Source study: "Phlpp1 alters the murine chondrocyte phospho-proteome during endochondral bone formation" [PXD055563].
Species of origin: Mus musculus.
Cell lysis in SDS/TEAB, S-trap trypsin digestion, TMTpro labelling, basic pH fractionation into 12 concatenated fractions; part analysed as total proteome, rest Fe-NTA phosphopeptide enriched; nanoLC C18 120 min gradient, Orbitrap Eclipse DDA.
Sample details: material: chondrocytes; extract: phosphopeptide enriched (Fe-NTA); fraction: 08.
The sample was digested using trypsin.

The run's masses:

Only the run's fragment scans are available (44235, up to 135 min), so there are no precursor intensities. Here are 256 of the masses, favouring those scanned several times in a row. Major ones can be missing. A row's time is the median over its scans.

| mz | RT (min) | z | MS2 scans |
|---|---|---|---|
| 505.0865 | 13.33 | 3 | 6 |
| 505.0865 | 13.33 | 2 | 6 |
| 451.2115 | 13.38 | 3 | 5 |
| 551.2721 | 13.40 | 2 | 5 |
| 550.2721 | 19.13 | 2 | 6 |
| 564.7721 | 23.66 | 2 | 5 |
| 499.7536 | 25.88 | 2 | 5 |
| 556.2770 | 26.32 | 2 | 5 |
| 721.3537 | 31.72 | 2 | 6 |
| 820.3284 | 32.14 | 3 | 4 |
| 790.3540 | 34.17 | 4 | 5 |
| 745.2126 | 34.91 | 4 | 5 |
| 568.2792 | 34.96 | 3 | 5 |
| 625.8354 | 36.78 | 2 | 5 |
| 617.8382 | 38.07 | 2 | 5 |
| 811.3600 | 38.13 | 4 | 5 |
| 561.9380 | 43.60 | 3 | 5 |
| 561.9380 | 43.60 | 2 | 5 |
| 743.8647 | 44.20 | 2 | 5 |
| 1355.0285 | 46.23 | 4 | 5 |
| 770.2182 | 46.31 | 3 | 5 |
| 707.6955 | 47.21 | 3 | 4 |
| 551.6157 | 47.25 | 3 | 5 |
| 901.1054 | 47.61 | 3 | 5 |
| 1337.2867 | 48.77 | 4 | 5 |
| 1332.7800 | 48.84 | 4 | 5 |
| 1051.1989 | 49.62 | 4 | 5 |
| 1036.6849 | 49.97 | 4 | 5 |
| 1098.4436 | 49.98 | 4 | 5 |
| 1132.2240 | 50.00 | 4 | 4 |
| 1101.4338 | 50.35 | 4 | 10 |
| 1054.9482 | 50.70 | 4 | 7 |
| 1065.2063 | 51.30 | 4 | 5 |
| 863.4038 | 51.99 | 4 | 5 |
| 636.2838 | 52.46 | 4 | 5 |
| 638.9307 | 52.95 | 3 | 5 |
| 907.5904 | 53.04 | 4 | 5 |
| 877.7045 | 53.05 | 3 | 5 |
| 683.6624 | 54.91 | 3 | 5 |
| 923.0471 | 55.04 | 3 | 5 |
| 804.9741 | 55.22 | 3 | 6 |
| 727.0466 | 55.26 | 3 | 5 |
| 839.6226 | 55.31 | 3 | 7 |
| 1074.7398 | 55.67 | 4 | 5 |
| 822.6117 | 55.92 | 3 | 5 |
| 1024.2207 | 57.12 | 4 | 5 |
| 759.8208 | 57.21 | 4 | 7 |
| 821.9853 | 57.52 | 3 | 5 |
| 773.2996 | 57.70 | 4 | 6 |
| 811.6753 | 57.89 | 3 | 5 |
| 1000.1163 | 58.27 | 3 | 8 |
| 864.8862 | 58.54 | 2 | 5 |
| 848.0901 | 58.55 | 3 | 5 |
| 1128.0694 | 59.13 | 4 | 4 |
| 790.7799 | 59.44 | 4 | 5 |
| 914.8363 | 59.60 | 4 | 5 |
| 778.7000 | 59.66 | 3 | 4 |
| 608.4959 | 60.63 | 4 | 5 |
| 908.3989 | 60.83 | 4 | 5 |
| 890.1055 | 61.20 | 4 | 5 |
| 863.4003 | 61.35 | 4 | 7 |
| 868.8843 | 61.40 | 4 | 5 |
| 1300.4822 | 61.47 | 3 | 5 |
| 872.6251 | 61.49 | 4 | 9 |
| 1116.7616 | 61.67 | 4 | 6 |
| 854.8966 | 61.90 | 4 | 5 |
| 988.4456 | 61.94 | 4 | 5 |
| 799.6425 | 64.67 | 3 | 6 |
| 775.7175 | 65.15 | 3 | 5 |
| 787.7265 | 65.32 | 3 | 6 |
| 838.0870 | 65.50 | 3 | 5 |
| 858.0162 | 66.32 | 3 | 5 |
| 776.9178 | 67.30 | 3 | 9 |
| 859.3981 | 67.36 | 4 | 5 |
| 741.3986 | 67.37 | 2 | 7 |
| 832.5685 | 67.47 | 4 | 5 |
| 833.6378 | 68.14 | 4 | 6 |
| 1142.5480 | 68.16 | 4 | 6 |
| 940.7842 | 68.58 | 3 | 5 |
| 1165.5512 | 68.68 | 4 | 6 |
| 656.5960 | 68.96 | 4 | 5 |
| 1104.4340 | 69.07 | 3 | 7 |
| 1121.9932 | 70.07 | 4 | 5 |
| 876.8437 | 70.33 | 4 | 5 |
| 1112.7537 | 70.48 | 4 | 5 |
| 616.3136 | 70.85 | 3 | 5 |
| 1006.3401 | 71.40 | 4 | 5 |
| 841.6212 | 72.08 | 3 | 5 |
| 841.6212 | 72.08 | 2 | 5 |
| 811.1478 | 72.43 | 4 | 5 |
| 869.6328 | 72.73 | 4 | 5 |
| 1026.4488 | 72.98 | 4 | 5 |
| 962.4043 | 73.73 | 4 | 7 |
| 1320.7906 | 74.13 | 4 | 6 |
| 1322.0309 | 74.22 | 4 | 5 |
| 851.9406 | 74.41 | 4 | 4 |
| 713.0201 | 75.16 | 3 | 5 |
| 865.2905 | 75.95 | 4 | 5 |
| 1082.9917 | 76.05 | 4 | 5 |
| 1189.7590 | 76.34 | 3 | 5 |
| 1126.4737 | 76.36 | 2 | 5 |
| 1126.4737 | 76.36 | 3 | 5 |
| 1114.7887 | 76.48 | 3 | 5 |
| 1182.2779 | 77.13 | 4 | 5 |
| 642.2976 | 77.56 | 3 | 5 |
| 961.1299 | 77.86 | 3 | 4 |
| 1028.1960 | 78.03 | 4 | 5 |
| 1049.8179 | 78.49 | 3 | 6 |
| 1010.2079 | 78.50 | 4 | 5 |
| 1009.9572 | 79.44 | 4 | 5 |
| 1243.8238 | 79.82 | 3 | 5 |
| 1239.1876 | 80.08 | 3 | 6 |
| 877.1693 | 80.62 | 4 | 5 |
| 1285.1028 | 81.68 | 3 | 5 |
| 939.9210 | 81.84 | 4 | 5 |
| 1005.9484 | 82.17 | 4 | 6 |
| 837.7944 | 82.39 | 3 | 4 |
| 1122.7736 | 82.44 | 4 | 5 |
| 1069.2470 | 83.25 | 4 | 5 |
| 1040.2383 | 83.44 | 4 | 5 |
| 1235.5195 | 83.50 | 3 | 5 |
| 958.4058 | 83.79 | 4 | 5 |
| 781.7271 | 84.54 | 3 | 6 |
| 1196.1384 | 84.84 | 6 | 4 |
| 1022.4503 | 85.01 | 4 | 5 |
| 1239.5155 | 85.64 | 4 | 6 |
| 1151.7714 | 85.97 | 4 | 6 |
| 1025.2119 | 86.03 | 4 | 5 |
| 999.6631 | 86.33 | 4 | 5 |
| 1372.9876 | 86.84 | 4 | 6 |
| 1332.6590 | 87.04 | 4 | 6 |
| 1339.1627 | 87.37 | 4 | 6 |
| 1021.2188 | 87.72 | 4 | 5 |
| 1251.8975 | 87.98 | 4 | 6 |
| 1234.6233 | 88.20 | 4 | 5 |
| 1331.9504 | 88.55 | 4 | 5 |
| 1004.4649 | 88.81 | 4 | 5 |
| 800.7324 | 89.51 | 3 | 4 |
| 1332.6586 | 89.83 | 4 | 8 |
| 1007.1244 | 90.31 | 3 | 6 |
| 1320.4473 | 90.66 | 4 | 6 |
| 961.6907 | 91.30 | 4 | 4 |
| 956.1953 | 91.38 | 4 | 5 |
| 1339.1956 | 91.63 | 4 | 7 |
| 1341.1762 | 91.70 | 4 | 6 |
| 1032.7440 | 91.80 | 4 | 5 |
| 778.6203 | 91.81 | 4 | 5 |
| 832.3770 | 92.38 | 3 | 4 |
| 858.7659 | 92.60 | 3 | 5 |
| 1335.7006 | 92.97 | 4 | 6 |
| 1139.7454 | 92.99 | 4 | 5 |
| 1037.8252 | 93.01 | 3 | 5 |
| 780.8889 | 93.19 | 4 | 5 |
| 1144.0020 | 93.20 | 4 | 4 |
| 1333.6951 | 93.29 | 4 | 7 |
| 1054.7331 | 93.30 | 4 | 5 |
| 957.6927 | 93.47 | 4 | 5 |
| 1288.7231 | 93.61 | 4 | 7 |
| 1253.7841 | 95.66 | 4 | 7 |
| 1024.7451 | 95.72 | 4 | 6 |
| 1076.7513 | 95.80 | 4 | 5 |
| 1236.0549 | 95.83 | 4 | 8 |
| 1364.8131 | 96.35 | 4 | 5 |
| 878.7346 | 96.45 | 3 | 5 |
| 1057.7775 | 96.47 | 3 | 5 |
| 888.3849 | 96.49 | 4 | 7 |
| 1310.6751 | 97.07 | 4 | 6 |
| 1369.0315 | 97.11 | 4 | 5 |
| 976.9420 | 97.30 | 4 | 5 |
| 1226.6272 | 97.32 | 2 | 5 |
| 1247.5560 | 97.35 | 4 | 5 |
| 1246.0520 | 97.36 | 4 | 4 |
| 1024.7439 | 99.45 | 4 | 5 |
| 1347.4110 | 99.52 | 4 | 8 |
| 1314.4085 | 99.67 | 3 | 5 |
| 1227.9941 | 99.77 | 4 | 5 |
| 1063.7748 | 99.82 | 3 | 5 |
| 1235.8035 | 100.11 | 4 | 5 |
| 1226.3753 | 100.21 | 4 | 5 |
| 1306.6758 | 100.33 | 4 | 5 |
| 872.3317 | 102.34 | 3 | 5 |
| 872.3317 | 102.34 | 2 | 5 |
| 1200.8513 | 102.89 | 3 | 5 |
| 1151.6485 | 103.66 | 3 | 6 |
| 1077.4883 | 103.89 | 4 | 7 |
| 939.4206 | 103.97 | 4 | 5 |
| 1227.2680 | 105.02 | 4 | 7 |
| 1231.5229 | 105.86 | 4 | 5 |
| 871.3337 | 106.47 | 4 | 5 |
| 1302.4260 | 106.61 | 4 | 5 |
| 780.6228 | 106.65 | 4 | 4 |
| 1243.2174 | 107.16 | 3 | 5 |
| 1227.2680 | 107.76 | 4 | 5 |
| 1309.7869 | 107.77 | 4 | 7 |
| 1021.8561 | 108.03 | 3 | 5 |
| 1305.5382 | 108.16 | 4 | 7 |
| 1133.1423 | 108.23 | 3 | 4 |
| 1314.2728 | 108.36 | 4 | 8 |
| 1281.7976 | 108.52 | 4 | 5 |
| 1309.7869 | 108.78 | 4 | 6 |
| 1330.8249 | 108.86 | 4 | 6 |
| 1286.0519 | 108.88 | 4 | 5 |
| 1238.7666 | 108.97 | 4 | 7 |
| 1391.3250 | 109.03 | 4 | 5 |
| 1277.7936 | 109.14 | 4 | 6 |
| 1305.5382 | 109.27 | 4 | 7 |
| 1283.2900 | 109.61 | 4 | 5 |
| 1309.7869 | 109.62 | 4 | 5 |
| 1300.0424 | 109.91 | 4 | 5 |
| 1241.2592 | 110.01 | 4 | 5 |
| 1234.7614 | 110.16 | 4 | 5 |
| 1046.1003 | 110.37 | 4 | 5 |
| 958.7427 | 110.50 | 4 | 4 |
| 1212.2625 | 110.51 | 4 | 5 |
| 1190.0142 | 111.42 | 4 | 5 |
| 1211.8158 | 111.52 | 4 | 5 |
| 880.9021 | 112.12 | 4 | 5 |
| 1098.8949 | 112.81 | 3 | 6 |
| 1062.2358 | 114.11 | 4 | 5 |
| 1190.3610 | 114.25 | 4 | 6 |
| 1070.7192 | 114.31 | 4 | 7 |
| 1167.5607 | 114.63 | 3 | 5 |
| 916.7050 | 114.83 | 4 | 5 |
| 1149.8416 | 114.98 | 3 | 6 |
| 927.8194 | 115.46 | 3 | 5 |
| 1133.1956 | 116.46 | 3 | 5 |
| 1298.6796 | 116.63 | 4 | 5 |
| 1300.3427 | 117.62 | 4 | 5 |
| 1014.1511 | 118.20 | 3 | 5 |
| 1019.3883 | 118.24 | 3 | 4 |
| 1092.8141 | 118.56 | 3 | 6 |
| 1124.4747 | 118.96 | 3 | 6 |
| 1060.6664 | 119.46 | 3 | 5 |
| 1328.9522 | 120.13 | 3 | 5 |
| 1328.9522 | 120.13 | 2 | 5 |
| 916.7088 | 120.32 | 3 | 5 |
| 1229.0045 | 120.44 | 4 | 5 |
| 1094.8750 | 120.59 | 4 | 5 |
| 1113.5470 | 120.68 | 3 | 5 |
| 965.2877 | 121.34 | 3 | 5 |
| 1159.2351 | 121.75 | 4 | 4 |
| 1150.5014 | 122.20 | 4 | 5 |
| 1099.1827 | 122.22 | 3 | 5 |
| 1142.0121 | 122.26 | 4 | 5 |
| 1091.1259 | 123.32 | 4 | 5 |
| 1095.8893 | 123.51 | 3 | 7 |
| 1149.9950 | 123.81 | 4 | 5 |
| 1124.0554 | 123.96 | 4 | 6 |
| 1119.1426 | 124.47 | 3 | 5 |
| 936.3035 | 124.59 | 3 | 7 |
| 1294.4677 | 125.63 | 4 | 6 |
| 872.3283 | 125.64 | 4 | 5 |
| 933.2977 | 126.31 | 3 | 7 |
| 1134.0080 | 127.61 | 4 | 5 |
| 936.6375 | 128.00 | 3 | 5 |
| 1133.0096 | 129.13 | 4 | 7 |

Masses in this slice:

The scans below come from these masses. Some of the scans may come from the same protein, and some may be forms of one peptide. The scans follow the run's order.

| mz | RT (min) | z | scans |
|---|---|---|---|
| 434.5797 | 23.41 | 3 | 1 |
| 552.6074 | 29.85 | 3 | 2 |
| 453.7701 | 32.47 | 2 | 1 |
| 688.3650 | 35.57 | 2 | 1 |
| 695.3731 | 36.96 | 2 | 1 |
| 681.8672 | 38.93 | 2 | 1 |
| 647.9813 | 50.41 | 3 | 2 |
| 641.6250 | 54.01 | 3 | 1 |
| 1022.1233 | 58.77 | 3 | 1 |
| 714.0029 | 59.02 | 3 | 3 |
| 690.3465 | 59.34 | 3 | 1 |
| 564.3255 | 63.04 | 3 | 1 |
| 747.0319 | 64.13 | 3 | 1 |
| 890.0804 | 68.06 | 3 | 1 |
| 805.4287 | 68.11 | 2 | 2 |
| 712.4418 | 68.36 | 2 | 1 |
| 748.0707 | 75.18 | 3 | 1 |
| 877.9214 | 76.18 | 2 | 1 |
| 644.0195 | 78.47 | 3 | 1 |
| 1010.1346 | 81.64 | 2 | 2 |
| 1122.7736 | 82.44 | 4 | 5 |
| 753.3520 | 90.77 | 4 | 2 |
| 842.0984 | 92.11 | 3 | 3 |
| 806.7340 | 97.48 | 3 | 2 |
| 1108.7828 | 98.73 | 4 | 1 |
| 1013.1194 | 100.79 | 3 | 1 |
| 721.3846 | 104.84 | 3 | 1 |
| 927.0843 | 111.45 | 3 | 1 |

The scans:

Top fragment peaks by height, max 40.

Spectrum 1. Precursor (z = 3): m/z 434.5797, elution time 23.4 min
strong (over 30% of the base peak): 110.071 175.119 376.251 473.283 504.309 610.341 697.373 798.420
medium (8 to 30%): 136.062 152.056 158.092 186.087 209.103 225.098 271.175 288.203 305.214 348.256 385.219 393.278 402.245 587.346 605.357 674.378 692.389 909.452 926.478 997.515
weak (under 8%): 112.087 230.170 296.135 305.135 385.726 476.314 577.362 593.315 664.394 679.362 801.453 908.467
Assignments: y1 (175.119); y2 (288.203); y3 (402.245); y4 (473.283); y5 (610.341); y6 (697.373); y7 (798.420); y8 (926.478); b1 (376.251); b2 (504.309); b3 (605.357); b4 (692.389); y1-NH3 (158.092); y2-NH3 (271.175); y3-NH3 (385.219); y5-NH3 (593.315); y6-H2O (679.362); y8-H2O (908.467); y8-NH3 (909.452); b3-H2O (587.346); b4-H2O (674.378); a1 (348.256); a2 (476.314); a3 (577.362); a4 (664.394); AN internal (186.087); HA internal (209.103); SH internal (225.098); SHA internal (296.135); immonium H (110.071); immonium R-NH3 (112.087); cleaved tag (305.214)
What it could be:
- [TMTpro]-AQTSHANLR - 0.99
From: Ribosome-binding protein 1 (Rrbp1, Q99PL5)

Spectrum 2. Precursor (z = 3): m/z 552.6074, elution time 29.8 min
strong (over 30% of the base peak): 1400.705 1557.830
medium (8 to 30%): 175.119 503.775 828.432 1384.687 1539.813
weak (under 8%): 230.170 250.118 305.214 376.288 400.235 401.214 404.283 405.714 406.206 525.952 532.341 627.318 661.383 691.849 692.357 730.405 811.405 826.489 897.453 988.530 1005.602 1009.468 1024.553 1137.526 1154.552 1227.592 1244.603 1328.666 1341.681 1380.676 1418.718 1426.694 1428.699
Assignments: y1 (175.119); y3 (401.214); y7 (828.432); b1 (404.283); b2 (532.341); b3 (661.383); y5-NH3 (627.318); y7-NH3 (811.405); y7-H2O++ (405.714); y7-NH3++ (406.206); y8-H3PO4 (897.453); y10-H3PO4 (1154.552); b4-H3PO4 (730.405); b10-H3PO4++ (692.357); a1 (376.288); cleaved tag (305.214)
What it could be:
- [TMTpro]-VQES[Phospho]PSSRPER - 0.99
From: RIKEN cDNA 2900026A02 gene (2900026A02Rik, A0A1B0GR85)

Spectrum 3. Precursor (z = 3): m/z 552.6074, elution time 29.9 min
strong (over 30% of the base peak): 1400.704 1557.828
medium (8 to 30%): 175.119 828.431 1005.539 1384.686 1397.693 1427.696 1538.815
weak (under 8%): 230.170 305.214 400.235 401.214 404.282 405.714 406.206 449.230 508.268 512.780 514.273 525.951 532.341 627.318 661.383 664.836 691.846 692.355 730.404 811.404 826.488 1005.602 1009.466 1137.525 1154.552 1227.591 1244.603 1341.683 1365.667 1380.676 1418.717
The same precursor as scan 2 and at about the same time. Recurring here: that scan's b1, b2, b3, y1, y3 and y7.
Assignments: y1 (175.119); y3 (401.214); y7 (828.431); b1 (404.282); b2 (532.341); b3 (661.383); y5-NH3 (627.318); y7-NH3 (811.404); y7-H2O++ (405.714); y7-NH3++ (406.206); y8-H3PO4++ (449.230); y10-H3PO4 (1154.552); b4-H3PO4 (730.404); b10-H3PO4++ (692.355); cleaved tag (305.214)
What it could be:
- [TMTpro]-VQES[Phospho]PSSRPER - 0.99
From: RIKEN cDNA 2900026A02 gene (2900026A02Rik, A0A1B0GR85)

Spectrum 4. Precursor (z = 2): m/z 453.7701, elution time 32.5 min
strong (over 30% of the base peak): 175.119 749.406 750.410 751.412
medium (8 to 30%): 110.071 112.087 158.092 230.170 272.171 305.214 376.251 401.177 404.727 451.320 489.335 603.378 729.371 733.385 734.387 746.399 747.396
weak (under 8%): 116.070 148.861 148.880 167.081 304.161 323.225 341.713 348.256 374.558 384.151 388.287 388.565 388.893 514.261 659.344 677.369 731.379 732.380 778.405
Assignments: none made
What it could be: not identified

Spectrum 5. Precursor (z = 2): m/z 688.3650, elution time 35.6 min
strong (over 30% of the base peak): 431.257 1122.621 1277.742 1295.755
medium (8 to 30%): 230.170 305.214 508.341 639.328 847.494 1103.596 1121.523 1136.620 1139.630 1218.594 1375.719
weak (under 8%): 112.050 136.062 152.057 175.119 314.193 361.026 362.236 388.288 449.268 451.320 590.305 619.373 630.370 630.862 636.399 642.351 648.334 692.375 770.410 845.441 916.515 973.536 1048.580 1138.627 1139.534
Assignments: y1 (451.320); y2 (508.341); y3 (636.399); y5 (847.494); b1 (362.236); y3-NH3 (619.373); y6-H3PO4 (916.515); b2-H3PO4 (431.257); b4-H3PO4 (642.351); b5-H3PO4 (770.410); prec (1375.719); cleaved tag (305.214)
What it could be:
- [TMTpro]-GS[Phospho]PNQGK[TMTpro] - 0.99
From: Ribosome-binding protein 1 (Rrbp1, Q99PL5)

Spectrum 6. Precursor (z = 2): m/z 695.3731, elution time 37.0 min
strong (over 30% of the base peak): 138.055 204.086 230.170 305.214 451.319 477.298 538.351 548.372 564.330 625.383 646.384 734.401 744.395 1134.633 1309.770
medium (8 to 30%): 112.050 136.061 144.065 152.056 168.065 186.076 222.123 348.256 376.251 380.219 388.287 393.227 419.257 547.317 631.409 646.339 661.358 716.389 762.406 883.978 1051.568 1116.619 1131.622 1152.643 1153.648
Assignments: y1 (451.319); y2 (548.372); b1 (419.257); b3 (547.317); b5 (661.358); y3-H3PO4 (631.409); b6-H3PO4 (744.395); prec-H3PO4++ (646.384); cleaved tag (305.214)
What it could be:
- [TMTpro]-NGAGGT[Phospho]PK[TMTpro] - 0.99
From: Sphingomyelin phosphodiesterase 3 (Smpd3, Q9JJY3)

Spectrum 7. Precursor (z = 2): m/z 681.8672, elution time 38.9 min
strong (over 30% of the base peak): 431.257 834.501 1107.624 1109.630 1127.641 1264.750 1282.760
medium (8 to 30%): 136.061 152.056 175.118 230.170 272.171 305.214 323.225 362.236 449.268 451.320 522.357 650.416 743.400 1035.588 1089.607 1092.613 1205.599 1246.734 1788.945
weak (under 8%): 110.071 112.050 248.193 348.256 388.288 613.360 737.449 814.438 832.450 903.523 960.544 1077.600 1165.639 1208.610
Assignments: y1 (451.320); y2 (522.357); y3 (650.416); y4 (737.449); y5 (834.501); b1 (362.236); y6-H3PO4 (903.523); b2-H3PO4 (431.257); b5-H3PO4 (743.400); b6-H3PO4 (814.438); cleaved tag (305.214)
What it could be:
- [TMTpro]-GS[Phospho]PSQAK[TMTpro] - 0.99
From: Ribosome-binding protein 1 (Rrbp1, Q99PL5)

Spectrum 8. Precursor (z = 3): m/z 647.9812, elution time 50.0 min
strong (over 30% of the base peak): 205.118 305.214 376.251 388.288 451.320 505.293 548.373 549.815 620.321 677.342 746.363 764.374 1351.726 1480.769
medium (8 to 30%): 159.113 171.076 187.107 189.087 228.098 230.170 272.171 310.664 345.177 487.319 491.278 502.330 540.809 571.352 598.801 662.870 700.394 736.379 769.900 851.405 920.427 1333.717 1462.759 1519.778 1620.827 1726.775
Assignments: y2 (205.118); b1 (376.251); b2 (505.293); b3 (620.321); b4 (677.342); b5 (764.374); b6 (851.405); y2-H2O (187.107); y4-H2O (345.177); b5-H2O (746.363); b7-H3PO4 (920.427); b10-H3PO4++ (769.900); a5 (736.379); TS-H2O internal (171.076); TS internal (189.087); cleaved tag (305.214)
What it could be:
- [TMTpro]-AEDGSSS[Phospho]K[TMTpro]EGTSV - 0.90
From: Ribosome-binding protein 1 (Rrbp1, Q99PL5)

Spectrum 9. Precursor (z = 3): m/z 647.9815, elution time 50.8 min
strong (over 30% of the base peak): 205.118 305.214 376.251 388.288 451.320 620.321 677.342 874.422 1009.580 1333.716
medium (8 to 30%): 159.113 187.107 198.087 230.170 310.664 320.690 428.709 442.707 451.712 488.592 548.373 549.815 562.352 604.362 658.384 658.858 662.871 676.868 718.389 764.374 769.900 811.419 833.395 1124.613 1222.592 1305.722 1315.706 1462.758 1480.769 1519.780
The same precursor as scan 8. A modification may sit on another residue here, which would move the fragments between the two sites. The peaks in common include scan 8's b1, b3, b4, b5 and y2.
Assignments: y2 (205.118); b1 (376.251); b3 (620.321); b4 (677.342); b5 (764.374); y2-H2O (187.107); b6-H3PO4 (833.395); b8-H3PO4++ (676.868); b10-H3PO4++ (769.900); cleaved tag (305.214)
What it could be:
- [TMTpro]-AEDGSS[Phospho]SK[TMTpro]EGTSV - 0.60
- [TMTpro]-AEDGSSS[Phospho]K[TMTpro]EGTSV - 0.35
The peaks do not settle the modification site.
From: Ribosome-binding protein 1 (Rrbp1, Q99PL5)

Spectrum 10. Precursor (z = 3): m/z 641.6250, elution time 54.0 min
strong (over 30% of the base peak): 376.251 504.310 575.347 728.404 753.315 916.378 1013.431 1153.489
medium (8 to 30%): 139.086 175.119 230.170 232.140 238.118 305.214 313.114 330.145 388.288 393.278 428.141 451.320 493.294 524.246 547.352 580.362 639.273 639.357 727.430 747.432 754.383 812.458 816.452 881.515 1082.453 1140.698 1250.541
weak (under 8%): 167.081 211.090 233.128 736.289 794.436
Assignments: y1 (175.119); y2 (232.140); y4 (524.246); y5 (639.273); y6 (753.315); y7 (916.378); y8 (1013.431); b1 (376.251); b2 (504.310); b3 (575.347); y6-NH3 (736.289); y9-H3PO4 (1082.453); y10-H3PO4 (1153.489); y11-H3PO4 (1250.541); b6-H3PO4 (812.458); a3 (547.352); cleaved tag (305.214)
What it could be:
- [TMTpro]-AQAPAS[Phospho]PYNDYEGR - 0.99
From: Retinoic acid-induced protein 3 (Gprc5a, Q8BHL4)

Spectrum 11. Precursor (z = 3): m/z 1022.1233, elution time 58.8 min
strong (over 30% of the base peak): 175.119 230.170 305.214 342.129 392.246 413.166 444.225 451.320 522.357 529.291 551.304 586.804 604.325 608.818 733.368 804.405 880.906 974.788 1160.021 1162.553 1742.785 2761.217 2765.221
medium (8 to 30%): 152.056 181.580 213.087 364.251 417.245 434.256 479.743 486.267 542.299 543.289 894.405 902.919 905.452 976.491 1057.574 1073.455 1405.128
Assignments: y1 (175.119); y3 (417.245); b1 (392.246); b3 (604.325); b4 (733.368); b5 (804.405); b6 (905.452); b7 (976.491); b9 (1162.553); b23 (2761.217); y4-H3PO4 (486.267); y10-H3PO4++ (551.304); y11-H3PO4++ (608.818); y16-H3PO4++ (902.919); a1 (364.251); PD internal (213.087); PDE internal (342.129); PDEA internal (413.166); cleaved tag (305.214)
What it could be:
- [TMTpro]-SPDEATAADQESEDDLSASRTS[Phospho]LER - 0.75
- [TMTpro]-SPDEATAADQESEDDLS[Phospho]ASRTSLER - 0.10
- [TMTpro]-SPDEATAADQESEDDLSAS[Phospho]RTSLER - 0.05
The peaks do not settle the modification site.
From: FERM, ARHGEF and pleckstrin domain-containing protein 1 (Farp1, F8VPU2)

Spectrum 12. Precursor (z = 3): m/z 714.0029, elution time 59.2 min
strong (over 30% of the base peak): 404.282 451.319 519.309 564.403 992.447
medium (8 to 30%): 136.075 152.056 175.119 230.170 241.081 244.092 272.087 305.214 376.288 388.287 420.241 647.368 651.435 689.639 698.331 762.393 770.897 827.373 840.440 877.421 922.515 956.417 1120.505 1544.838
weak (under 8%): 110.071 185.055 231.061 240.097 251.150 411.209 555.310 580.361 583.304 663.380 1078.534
Assignments: y1 (451.319); y2 (564.403); y3 (651.435); b1 (404.282); b2 (519.309); b3 (647.368); b4 (762.393); b5 (877.421); b6 (992.447); b7 (1120.505); y6-H3PO4 (922.515); y8-H3PO4++ (583.304); y10-H3PO4++ (698.331); a1 (376.288); DD internal (231.061); DQ internal (244.092); cleaved tag (305.214)
What it could be:
- [TMTpro]-VDQDDDQDS[Phospho]SSLK[TMTpro] - 0.50
- [TMTpro]-VDQDDDQDSS[Phospho]SLK[TMTpro] - 0.45
The peaks do not settle the modification site.
From: RING finger protein 214 (Rnf214, Q8BFU3)

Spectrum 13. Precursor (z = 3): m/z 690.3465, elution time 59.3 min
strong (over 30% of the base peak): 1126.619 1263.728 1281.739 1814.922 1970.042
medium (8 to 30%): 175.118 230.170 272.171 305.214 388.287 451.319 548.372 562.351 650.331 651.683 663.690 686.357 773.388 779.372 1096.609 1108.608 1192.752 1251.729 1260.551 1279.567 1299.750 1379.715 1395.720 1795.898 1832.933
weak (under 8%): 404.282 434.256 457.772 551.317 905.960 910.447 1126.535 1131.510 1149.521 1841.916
Assignments: y1 (175.118); y6 (686.357); y7 (773.388); y8 (910.447); y10-H3PO4 (1126.535); y12-H3PO4 (1395.720); b6-H3PO4++ (457.772); cleaved tag (305.214)
What it could be:
- [TMTpro]-GVDRLS[Phospho]FHSPSAQQR - 0.90
From: Kinesin family member 13B (Kif13b, A0A286YCV9)

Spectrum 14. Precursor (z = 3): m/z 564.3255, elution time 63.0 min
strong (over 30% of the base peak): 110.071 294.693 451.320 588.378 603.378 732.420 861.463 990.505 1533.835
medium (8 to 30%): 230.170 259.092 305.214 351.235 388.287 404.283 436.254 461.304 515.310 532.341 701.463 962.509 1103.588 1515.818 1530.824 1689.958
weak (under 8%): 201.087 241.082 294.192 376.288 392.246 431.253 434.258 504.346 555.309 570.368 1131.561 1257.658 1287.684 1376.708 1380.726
Assignments: y1 (451.320); y2 (588.378); y2++ (294.693); y3 (701.463); y3++ (351.235); y9 (1287.684); b1 (404.283); b2 (461.304); b3 (532.341); b4 (603.378); b5 (732.420); b6 (861.463); b7 (990.505); b8 (1103.588); y2-H2O (570.368); a1 (376.288); a3 (504.346); a7 (962.509); AE internal (201.087); EE-H2O internal (241.082); EE internal (259.092); immonium H (110.071); cleaved tag (305.214)
What it could be:
- [TMTpro]-VGAAEEELHK[TMTpro] - 0.99
From: Ribosome-binding protein 1 (Rrbp1, Q99PL5)

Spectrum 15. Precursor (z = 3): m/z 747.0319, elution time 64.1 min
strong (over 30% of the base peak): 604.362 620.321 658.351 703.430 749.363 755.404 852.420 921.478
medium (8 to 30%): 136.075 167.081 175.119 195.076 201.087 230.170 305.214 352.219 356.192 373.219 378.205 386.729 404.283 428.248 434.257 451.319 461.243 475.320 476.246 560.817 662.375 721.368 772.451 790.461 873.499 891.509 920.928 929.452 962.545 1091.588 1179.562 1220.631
Assignments: y1 (175.119); y3 (373.219); y6 (658.351); y7 (755.404); y7++ (378.205); b1 (404.283); b2 (475.320); b3 (604.362); b4 (703.430); b5 (790.461); b6 (891.509); b7 (962.545); b8 (1091.588); b9 (1220.631); y3-NH3 (356.192); y9-H3PO4 (921.478); y9-H3PO4++ (461.243); y11-H3PO4 (1179.562); b5-H2O (772.451); b6-H2O (873.499); AE internal (201.087); cleaved tag (305.214)
What it could be:
- [TMTpro]-VAEVSTAEEPS[Phospho]PPSTPTR - 0.99
From: Zinc finger ZZ-type and EF-hand domain-containing protein 1 (Zzef1, Q5SSH7)

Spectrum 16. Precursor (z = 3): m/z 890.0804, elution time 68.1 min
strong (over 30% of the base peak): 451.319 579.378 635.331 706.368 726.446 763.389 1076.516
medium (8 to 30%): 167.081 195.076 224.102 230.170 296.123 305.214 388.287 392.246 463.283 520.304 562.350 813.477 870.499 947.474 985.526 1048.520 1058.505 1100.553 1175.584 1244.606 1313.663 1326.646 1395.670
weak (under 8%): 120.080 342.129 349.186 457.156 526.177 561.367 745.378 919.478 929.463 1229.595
Assignments: y1 (451.319); y2 (579.378); y3 (726.446); y4 (813.477); y5 (870.499); y6 (985.526); y7 (1100.553); y8 (1229.595); y9 (1326.646); b1 (392.246); b2 (463.283); b3 (520.304); b4 (635.331); b5 (706.368); b6 (763.389); b8 (947.474); b9 (1076.516); b10 (1175.584); y2-H2O (561.367); y2-NH3 (562.350); y10-H3PO4 (1395.670); b6-H2O (745.378); b8-H2O (929.463); b9-H2O (1058.505); b11-H3PO4 (1244.606); a8 (919.478); a9 (1048.520); PED internal (342.129); PEDD internal (457.156); immonium F (120.080); cleaved tag (305.214)
What it could be:
- [TMTpro]-SAGDAGPSEVS[Phospho]PEDDGSFQK[TMTpro] - 0.99
From: RIKEN cDNA 2900026A02 gene (2900026A02Rik, A0A1B0GR85)

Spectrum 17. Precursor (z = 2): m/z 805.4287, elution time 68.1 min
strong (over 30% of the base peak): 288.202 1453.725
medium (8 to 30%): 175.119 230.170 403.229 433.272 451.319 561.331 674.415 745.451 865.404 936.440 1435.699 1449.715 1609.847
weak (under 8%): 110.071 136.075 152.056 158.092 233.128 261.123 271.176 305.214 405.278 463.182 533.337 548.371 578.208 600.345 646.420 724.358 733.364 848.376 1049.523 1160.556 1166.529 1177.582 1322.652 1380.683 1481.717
Assignments: y1 (175.119); y2 (288.202); y3 (403.229); y7 (865.404); y8 (936.440); y9 (1049.523); y10 (1177.582); b1 (433.272); b2 (561.331); b3 (674.415); b4 (745.451); b9 (1322.652); y1-NH3 (158.092); y2-NH3 (271.176); y7-NH3 (848.376); y10-NH3 (1160.556); a1 (405.278); a2 (533.337); a3 (646.420); prec (1609.847); PY-CO internal (233.128); PY internal (261.123); PYSD internal (463.182); PYSDD internal (578.208); immonium Y (136.075); cleaved tag (305.214)
What it could be:
- [TMTpro]-QQLAPYSDDLR - 0.99
From: Apolipoprotein A-I (APOA1, P15497, Bos taurus), a common contaminant

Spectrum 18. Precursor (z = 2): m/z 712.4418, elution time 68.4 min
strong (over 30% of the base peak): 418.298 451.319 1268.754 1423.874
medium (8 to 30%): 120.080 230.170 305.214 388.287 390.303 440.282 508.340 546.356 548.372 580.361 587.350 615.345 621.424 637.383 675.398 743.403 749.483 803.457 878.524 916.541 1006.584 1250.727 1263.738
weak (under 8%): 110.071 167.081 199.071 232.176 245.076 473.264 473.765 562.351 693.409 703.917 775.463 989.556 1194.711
Assignments: y1 (451.319); y2 (508.340); y3 (621.424); y4 (749.483); y5 (878.524); y6 (1006.584); b1 (418.298); b2 (546.356); b3 (675.398); b4 (803.457); b5 (916.541); y6-NH3 (989.556); a1 (390.303); a4 (775.463); prec (1423.874); cleaved tag (305.214)
What it could be:
- [TMTpro]-LQEQLGK[TMTpro] - 0.99
From: Ribosome-binding protein 1 (Rrbp1, Q99PL5)

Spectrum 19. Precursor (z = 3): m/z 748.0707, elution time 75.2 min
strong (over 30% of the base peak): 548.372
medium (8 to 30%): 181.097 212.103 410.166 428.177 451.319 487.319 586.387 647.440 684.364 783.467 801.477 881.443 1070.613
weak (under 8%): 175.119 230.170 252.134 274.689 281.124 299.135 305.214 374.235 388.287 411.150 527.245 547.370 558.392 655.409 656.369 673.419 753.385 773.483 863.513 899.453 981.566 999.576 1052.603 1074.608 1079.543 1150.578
Assignments: y1 (451.319); y2 (548.372); y2++ (274.689); y3 (647.440); y5 (863.513); y7 (1074.608); b3 (684.364); b5 (899.453); b2-H3PO4 (487.319); b3-H3PO4 (586.387); b4-H3PO4 (673.419); b4-H2O (753.385); b5-H3PO4 (801.477); b5-H2O (881.443); b7-H3PO4 (999.576); b7-H2O (1079.543); b8-H3PO4 (1070.613); b8-H2O (1150.578); a3 (656.369); PN internal (212.103); PNS-H2O internal (281.124); PNS internal (299.135); PNSE internal (428.177); PNSEV internal (527.245); cleaved tag (305.214)
What it could be:
- [TMTpro]-S[Phospho]LVSQPTAPNSEVPK[TMTpro] - 0.99
From: FERM, ARHGEF and pleckstrin domain-containing protein 1 (Farp1, F8VPU2)

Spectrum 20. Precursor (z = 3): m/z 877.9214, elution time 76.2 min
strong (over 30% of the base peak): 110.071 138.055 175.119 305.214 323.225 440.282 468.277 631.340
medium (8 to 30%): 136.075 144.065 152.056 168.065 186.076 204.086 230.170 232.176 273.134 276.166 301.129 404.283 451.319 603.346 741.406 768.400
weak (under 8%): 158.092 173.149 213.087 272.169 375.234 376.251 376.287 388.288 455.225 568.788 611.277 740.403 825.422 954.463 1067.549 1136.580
Assignments: none made
What it could be: no peptide assigned

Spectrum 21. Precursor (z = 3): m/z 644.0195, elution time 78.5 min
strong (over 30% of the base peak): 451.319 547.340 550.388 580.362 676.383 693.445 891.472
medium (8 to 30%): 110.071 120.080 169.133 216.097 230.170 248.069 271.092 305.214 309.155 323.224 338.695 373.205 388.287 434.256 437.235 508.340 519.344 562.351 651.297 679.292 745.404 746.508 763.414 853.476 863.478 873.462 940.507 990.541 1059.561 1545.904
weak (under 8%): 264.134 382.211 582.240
Assignments: y1 (451.319); y2 (580.362); y3 (693.445); y4 (853.476); y5 (940.507); b1 (434.256); b2 (547.340); b3 (676.383); b4 (763.414); b5 (891.472); b6 (990.541); y2-H2O (562.351); b4-H2O (745.404); b5-H2O (873.462); b7-H2O (1059.561); a2 (519.344); a5 (863.478); SQ internal (216.097); SC[Carbamidomethyl] internal (248.069); cleaved tag (305.214)
What it could be:
- [TMTpro]-ELESQVSC[Carbamidomethyl]LEK[TMTpro] - 0.99
From: Ribosome-binding protein 1 (Rrbp1, Q99PL5)

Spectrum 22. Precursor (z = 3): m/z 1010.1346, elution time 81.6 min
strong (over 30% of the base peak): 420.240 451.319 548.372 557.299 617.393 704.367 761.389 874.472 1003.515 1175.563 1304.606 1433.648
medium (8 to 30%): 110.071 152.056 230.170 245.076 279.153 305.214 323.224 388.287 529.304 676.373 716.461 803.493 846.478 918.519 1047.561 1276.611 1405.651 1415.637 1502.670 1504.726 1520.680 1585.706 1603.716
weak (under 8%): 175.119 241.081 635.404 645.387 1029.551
Assignments: y1 (451.319); y2 (548.372); y9 (1405.651); b1 (420.240); b2 (557.299); b2++ (279.153); b3 (704.367); b4 (761.389); b5 (874.472); b6 (1003.515); b8 (1175.563); b9 (1304.606); b10 (1433.648); b11 (1520.680); y3-H3PO4 (617.393); y4-H3PO4 (716.461); y5-H3PO4 (803.493); y6-H3PO4 (918.519); y7-H3PO4 (1047.561); b10-H2O (1415.637); b11-H2O (1502.670); b12-H2O (1603.716); a2 (529.304); a3 (676.373); a5 (846.478); a9 (1276.611); DE internal (245.076); immonium H (110.071); cleaved tag (305.214)
What it could be:
- [TMTpro]-DHFGLEGDEESTM[Oxidation]LEDSVS[Phospho]PK[TMTpro] selected as M+2 - 0.90
- [TMTpro]-DHFGLEGDEESTM[Oxidation]LEDS[Phospho]VSPK[TMTpro] selected as M+2 - 0.05
The peaks do not settle the modification site.
From: Talin-1 (Tln1, P26039)

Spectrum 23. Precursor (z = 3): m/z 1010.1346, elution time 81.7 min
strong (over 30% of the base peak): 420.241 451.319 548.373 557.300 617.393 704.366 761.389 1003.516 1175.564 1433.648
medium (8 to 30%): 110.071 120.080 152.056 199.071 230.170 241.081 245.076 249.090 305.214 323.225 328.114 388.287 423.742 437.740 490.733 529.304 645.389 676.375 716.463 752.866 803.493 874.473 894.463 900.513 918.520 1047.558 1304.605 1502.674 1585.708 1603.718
Assignments: y1 (451.319); y2 (548.373); b1 (420.241); b2 (557.300); b3 (704.366); b4 (761.389); b5 (874.473); b5++ (437.740); b6 (1003.516); b8 (1175.564); b9 (1304.605); b10 (1433.648); y3-H3PO4 (617.393); y4-H3PO4 (716.463); y5-H3PO4 (803.493); y6-H3PO4 (918.520); y7-H3PO4 (1047.558); b11-H2O (1502.674); b12-H2O (1603.718); a2 (529.304); a3 (676.375); DE internal (245.076); TM[Oxidation] internal (249.090); immonium H (110.071); immonium F (120.080); cleaved tag (305.214)
What it could be:
- [TMTpro]-DHFGLEGDEESTM[Oxidation]LEDSVS[Phospho]PK[TMTpro] selected as M+2 - 0.99
From: Talin-1 (Tln1, P26039)

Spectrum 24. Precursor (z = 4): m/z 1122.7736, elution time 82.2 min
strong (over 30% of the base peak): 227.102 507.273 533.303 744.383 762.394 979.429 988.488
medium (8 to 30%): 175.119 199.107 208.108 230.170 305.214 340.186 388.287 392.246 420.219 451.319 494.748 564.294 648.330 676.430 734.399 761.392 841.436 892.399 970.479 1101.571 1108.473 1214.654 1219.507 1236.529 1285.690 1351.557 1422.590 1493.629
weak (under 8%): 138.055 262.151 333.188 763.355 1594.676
Assignments: y1 (175.119); y2 (262.151); y3 (333.188); y4 (420.219); y5 (533.303); y6 (648.330); y7 (763.355); y8 (892.399); y9 (979.429); y10 (1108.473); y11 (1236.529); y12 (1351.557); y13 (1422.590); y14 (1493.629); y15 (1594.676); b1 (392.246); b2 (507.273); b3 (564.294); y11-NH3 (1219.507); b5-H3PO4 (744.383); b6-H3PO4 (841.436); b7-H3PO4 (970.479); PE-CO internal (199.107); PE internal (227.102); PEL internal (340.186); cleaved tag (305.214)
What it could be:
- [TMTpro]-SN[Deamidated]GPT[Phospho]PELLASSPPDNK[TMTpro]SPDEATAADQESEDDLSASR - 0.90
From: FERM, ARHGEF and pleckstrin domain-containing protein 1 (Farp1, F8VPU2)

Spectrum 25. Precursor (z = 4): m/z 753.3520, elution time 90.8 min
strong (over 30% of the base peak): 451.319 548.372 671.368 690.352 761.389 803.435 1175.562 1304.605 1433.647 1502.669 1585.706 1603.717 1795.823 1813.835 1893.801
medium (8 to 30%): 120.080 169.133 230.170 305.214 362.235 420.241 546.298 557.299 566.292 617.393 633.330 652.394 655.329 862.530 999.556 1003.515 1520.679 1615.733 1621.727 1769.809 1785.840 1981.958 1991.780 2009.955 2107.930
Assignments: y1 (451.319); y2 (548.372); b1 (420.241); b2 (557.299); b4 (761.389); b6 (1003.515); b8 (1175.562); b9 (1304.605); b10 (1433.647); b11 (1520.679); b12 (1621.727); y3-H3PO4 (617.393); b11-H2O (1502.669); b12-H2O (1603.717); immonium F (120.080); cleaved tag (305.214)
What it could be:
- [TMTpro]-DHFGLEGDEESTMLEDSVS[Phospho]PK[TMTpro] - 0.95
From: Talin-1 (Tln1, P26039)

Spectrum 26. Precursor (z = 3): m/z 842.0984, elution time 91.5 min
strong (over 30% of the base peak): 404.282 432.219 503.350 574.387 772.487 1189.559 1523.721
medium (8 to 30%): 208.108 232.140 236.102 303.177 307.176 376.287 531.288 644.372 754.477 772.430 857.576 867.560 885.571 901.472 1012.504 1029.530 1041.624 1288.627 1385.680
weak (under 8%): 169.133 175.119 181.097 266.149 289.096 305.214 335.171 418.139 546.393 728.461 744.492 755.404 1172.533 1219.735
Assignments: y1 (175.119); y2 (232.140); y3 (303.177); y4 (432.219); y5 (531.288); y5++ (266.149); y6 (644.372); y7 (772.430); y8 (901.472); y9 (1029.530); y10 (1189.559); y11 (1288.627); y12 (1385.680); b1 (404.282); b2 (503.350); b3 (574.387); b5 (772.487); b6 (885.571); y7-NH3 (755.404); y9-NH3 (1012.504); y10-NH3 (1172.533); b5-H2O (754.477); b6-H2O (867.560); b8-H3PO4 (1041.624); a1 (376.287); a3 (546.393); a5 (744.492); a6 (857.576); C[Carbamidomethyl]Q internal (289.096); C[Carbamidomethyl]QE internal (418.139); cleaved tag (305.214)
What it could be:
- [TMTpro]-VVAPTISS[Phospho]PVC[Carbamidomethyl]QEQLVEAGR - 0.80
- [TMTpro]-VVAPTIS[Phospho]SPVC[Carbamidomethyl]QEQLVEAGR - 0.15
The peaks do not settle the modification site.
From: Talin-1 (Tln1, P26039)

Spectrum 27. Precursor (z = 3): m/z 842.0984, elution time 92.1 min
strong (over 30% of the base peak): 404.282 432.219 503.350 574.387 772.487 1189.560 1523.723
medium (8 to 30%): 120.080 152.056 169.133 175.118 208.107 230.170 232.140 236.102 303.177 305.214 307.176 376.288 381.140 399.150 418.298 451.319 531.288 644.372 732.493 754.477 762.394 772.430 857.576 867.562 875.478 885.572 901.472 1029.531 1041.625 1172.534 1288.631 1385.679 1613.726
Assignments: y1 (175.118); y2 (232.140); y3 (303.177); y4 (432.219); y5 (531.288); y6 (644.372); y7 (772.430); y8 (901.472); y9 (1029.531); y10 (1189.560); y11 (1288.631); y12 (1385.679); b1 (404.282); b2 (503.350); b3 (574.387); b5 (772.487); b6 (885.572); y10-NH3 (1172.534); b5-H2O (754.477); b6-H2O (867.562); b8-H3PO4 (1041.625); a1 (376.288); a6 (857.576); cleaved tag (305.214)
What it could be:
- [TMTpro]-VVAPTISS[Phospho]PVC[Carbamidomethyl]QEQLVEAGR - 0.80
- [TMTpro]-VVAPTIS[Phospho]SPVC[Carbamidomethyl]QEQLVEAGR - 0.15
The peaks do not settle the modification site.
From: Talin-1 (Tln1, P26039)

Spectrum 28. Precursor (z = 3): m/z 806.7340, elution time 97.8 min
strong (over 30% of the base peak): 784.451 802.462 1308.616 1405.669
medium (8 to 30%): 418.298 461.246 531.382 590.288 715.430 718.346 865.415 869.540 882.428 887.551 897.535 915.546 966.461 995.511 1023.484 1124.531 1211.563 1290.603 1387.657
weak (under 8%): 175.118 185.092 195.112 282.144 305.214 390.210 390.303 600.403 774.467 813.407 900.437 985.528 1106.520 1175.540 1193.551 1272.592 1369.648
Assignments: y1 (175.118); y3 (390.210); y4 (461.246); y5 (590.288); y6 (718.346); y7 (865.415); y8 (966.461); y9 (1023.484); y10 (1124.531); y11 (1211.563); y12 (1308.616); y13 (1405.669); b1 (418.298); b2 (531.382); b4 (813.407); b5 (900.437); y10-H2O (1106.520); y11-H2O (1193.551); y12-H2O (1290.603); y13-H2O (1387.657); b3-H3PO4 (600.403); b4-H3PO4 (715.430); b5-H3PO4 (802.462); b5-H2O (882.428); b6-H3PO4 (915.546); b6-H2O (995.511); a1 (390.303); PS internal (185.092); PP internal (195.112); PPS internal (282.144); cleaved tag (305.214)
What it could be:
- [TMTpro]-LLS[Phospho]DSLPPSTGTFQEAQSR - 0.99
From: Talin-1 (Tln1, P26039)

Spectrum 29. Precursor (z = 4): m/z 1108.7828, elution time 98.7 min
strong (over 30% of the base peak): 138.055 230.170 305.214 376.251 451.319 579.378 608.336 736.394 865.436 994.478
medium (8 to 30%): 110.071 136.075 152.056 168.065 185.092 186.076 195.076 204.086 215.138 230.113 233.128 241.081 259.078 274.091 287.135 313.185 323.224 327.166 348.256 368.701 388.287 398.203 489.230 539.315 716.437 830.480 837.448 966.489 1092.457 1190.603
Assignments: y1 (451.319); y2 (579.378); y3 (716.437); y4 (830.480); b1 (376.251); b2 (539.315); b6 (1092.457); b3-H3PO4 (608.336); b4-H3PO4 (736.394); b5-H3PO4 (865.436); b6-H3PO4 (994.478); a1 (348.256); IT internal (215.138); TQ internal (230.113); TQG internal (287.135); immonium H (110.071); immonium Y (136.075); cleaved tag (305.214)
What it could be:
- [TMTpro]-AYS[Phospho]QEEITQGLEM[Oxidation]GDTLYAPYSTHFQLQNHQK[TMTpro] - 0.90
From: Retinoic acid-induced protein 3 (Gprc5a, Q8BHL4)

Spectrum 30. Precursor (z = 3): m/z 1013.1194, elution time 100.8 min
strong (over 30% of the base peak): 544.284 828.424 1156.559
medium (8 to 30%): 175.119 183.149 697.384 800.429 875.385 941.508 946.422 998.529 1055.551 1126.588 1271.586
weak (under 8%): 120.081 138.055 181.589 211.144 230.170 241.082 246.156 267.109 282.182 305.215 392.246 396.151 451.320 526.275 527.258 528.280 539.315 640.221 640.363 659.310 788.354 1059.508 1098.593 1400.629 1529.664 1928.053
Assignments: y1 (175.119); y2 (246.156); y5 (544.284); y6 (659.310); y7 (788.354); y8 (875.385); y9 (946.422); y10 (1059.508); y11 (1156.559); y12 (1271.586); y13 (1400.629); y14 (1529.664); b1 (392.246); b2 (539.315); b3 (640.363); b4 (697.384); b5 (828.424); b6 (941.508); b7 (998.529); b8 (1055.551); b9 (1126.588); y5-H2O (526.275); y5-NH3 (527.258); a5 (800.429); a9 (1098.593); PL-CO internal (183.149); PL internal (211.144); PLA internal (282.182); immonium F (120.081); cleaved tag (305.215)
What it could be:
- [TMTpro]-SFTGMLGGASS[Phospho]GAEEDPLASEDPSNAR - 0.60
- [TMTpro]-SFTGMLGGAS[Phospho]SGAEEDPLASEDPSNAR - 0.40
The peaks do not settle the modification site.
From: Kinesin family member 13B (Kif13b, A0A286YCV9)

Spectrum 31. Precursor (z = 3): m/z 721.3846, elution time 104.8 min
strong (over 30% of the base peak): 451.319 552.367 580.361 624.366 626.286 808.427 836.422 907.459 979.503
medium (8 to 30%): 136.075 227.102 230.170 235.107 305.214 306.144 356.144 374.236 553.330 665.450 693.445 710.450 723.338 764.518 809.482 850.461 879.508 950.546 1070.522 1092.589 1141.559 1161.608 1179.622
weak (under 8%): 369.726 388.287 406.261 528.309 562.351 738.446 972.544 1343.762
Assignments: y1 (451.319); y2 (580.361); y3 (693.445); y5 (879.508); y6 (950.546); b3 (626.286); b4 (723.338); b5 (836.422); b6 (907.459); b7 (1070.522); b8 (1141.559); y2-H2O (562.351); b3-H3PO4 (528.309); b5-H3PO4 (738.446); b6-H3PO4 (809.482); b7-H3PO4 (972.544); a5 (808.427); AY internal (235.107); AYA internal (306.144); immonium Y (136.075); cleaved tag (305.214)
What it could be:
- [TMTpro]-S[Phospho]PGPLAYAAAGELEK[TMTpro] - 0.99
From: Leucine-rich repeat-containing G-protein coupled receptor 6 (Lgr6, Q3UVD5)
Probably co-isolated: [TMTpro]-TFAPEEISAM[Oxidation]VLTK[TMTpro] (3+, m/z 721.07): y2 (552.367); b2 (553.330); b3 (624.366); y3 (665.450); y4 (764.518); b5 (850.461); b6 (979.503); b7 (1092.589); b8 (1179.622)

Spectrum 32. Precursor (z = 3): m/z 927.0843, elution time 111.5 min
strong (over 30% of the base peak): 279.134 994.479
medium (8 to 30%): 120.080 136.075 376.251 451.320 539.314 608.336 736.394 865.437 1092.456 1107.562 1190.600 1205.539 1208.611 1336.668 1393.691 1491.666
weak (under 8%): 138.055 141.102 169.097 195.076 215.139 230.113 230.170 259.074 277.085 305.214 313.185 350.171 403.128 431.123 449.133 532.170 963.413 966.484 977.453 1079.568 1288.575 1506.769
Compared with scan 29, the neutral mass is about 1652.87 Da lighter. Recurring here: scan 29's b1, b2 and b6.
Assignments: y2 (279.134); y3 (350.171); y11 (1288.575); b1 (376.251); b2 (539.314); b5 (963.413); b6 (1092.456); b7 (1205.539); b10 (1491.666); b3-H3PO4 (608.336); b4-H3PO4 (736.394); b5-H3PO4 (865.437); b6-H3PO4 (994.479); b7-H3PO4 (1107.562); b8-H3PO4 (1208.611); b9-H3PO4 (1336.668); b10-H3PO4 (1393.691); b11-H3PO4 (1506.769); AP-CO internal (141.102); AP internal (169.097); IT internal (215.139); TQ internal (230.113); EM[Oxidation]-H2O internal (259.074); EM[Oxidation] internal (277.085); EM[Oxidation]GD internal (449.133); immonium Y (136.075); cleaved tag (305.214)
What it could be:
- [TMTpro]-AYS[Phospho]QEEITQGLEM[Oxidation]GDTLYAPY - 0.99
From: Retinoic acid-induced protein 3 (Gprc5a, Q8BHL4)

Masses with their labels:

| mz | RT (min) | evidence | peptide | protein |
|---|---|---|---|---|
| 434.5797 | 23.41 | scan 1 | [TMTpro]-AQTSHANLR | Rrbp1 |
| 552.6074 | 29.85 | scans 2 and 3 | [TMTpro]-VQES[Phospho]PSSRPER | RIKEN cDNA 2900026A02 gene (A0A1B0GR85) |
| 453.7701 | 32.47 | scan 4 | no label | - |
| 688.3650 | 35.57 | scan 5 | [TMTpro]-GS[Phospho]PNQGK[TMTpro] | Rrbp1 |
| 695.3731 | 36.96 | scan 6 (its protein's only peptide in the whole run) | [TMTpro]-NGAGGT[Phospho]PK[TMTpro] | Smpd3 (rests on one peptide) |
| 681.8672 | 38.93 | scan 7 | [TMTpro]-GS[Phospho]PSQAK[TMTpro] | Rrbp1 |
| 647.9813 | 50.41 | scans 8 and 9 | [TMTpro]-AEDGSSS[Phospho]K[TMTpro]EGTSV | Rrbp1 |
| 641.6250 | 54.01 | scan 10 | [TMTpro]-AQAPAS[Phospho]PYNDYEGR | Gprc5a |
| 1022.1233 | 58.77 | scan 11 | [TMTpro]-SPDEATAADQESEDDLSASRTS[Phospho]LER (site uncertain) | Farp1 |
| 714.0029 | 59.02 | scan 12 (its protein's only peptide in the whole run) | [TMTpro]-VDQDDDQDS[Phospho]SSLK[TMTpro] (site uncertain) | Rnf214 (rests on one peptide) |
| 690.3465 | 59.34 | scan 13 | [TMTpro]-GVDRLS[Phospho]FHSPSAQQR | Kif13b |
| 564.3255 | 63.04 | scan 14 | [TMTpro]-VGAAEEELHK[TMTpro] | Rrbp1 |
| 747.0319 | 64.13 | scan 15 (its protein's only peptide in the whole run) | [TMTpro]-VAEVSTAEEPS[Phospho]PPSTPTR | Zzef1 (rests on one peptide) |
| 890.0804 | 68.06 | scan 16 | [TMTpro]-SAGDAGPSEVS[Phospho]PEDDGSFQK[TMTpro] | RIKEN cDNA 2900026A02 gene (A0A1B0GR85) |
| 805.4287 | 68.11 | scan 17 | [TMTpro]-QQLAPYSDDLR | APOA1 of Bos taurus, a contaminant |
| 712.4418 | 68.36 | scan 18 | [TMTpro]-LQEQLGK[TMTpro] | Rrbp1 |
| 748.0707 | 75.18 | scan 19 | [TMTpro]-S[Phospho]LVSQPTAPNSEVPK[TMTpro] | Farp1 |
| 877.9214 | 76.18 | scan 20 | no label | - |
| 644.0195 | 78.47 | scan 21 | [TMTpro]-ELESQVSC[Carbamidomethyl]LEK[TMTpro] | Rrbp1 |
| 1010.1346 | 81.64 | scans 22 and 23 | [TMTpro]-DHFGLEGDEESTM[Oxidation]LEDSVS[Phospho]PK[TMTpro] selected as M+2 | Tln1 |
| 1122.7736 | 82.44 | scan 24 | [TMTpro]-SN[Deamidated]GPT[Phospho]PELLASSPPDNK[TMTpro]SPDEATAADQESEDDLSASR | Farp1 |
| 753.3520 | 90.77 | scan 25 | [TMTpro]-DHFGLEGDEESTMLEDSVS[Phospho]PK[TMTpro] | Tln1 |
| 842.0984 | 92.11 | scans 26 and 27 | [TMTpro]-VVAPTISS[Phospho]PVC[Carbamidomethyl]QEQLVEAGR (site uncertain) | Tln1 |
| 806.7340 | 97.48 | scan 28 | [TMTpro]-LLS[Phospho]DSLPPSTGTFQEAQSR | Tln1 |
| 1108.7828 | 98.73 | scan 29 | [TMTpro]-AYS[Phospho]QEEITQGLEM[Oxidation]GDTLYAPYSTHFQLQNHQK[TMTpro] | Gprc5a |
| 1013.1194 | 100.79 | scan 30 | [TMTpro]-SFTGMLGGASS[Phospho]GAEEDPLASEDPSNAR (site uncertain) | Kif13b |
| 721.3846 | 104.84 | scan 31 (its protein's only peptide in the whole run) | [TMTpro]-S[Phospho]PGPLAYAAAGELEK[TMTpro] | Lgr6 (rests on one peptide) |
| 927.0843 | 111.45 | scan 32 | [TMTpro]-AYS[Phospho]QEEITQGLEM[Oxidation]GDTLYAPY | Gprc5a |

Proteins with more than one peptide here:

- Scans 1, 5, 7, 8, 9, 14, 18 and 21: 7 peptides of Ribosome-binding protein 1 (Rrbp1, Q99PL5). These scans cover residues 765-771, 785-791, 1097-1105, 1191-1201, 1359-1368 and 1586-1605 of its 1605 residues.
- Scans 2, 3 and 16: 2 peptides of RIKEN cDNA 2900026A02 gene (2900026A02Rik, A0A1B0GR85). These scans cover residues 398-408 and 590-609 of its 1767 residues.
- Scans 10, 29 and 32: 3 peptides of Retinoic acid-induced protein 3 (Gprc5a, Q8BHL4). These scans cover residues 301-332 and 339-352 of its 356 residues.
- Scans 11, 19 and 24: 3 peptides of FERM, ARHGEF and pleckstrin domain-containing protein 1 (Farp1, F8VPU2). These scans cover residues 373-387 and 864-905 of its 1048 residues.
- Scans 13 and 30: 2 peptides of Kinesin family member 13B (Kif13b, A0A286YCV9). These scans cover residues 653-667 and 1672-1698 of its 1847 residues.
- Scans 22, 23, 25, 26, 27 and 28: 3 peptides of Talin-1 (Tln1, P26039). These scans cover residues 407-427, 722-741 and 1223-1241 of its 2541 residues.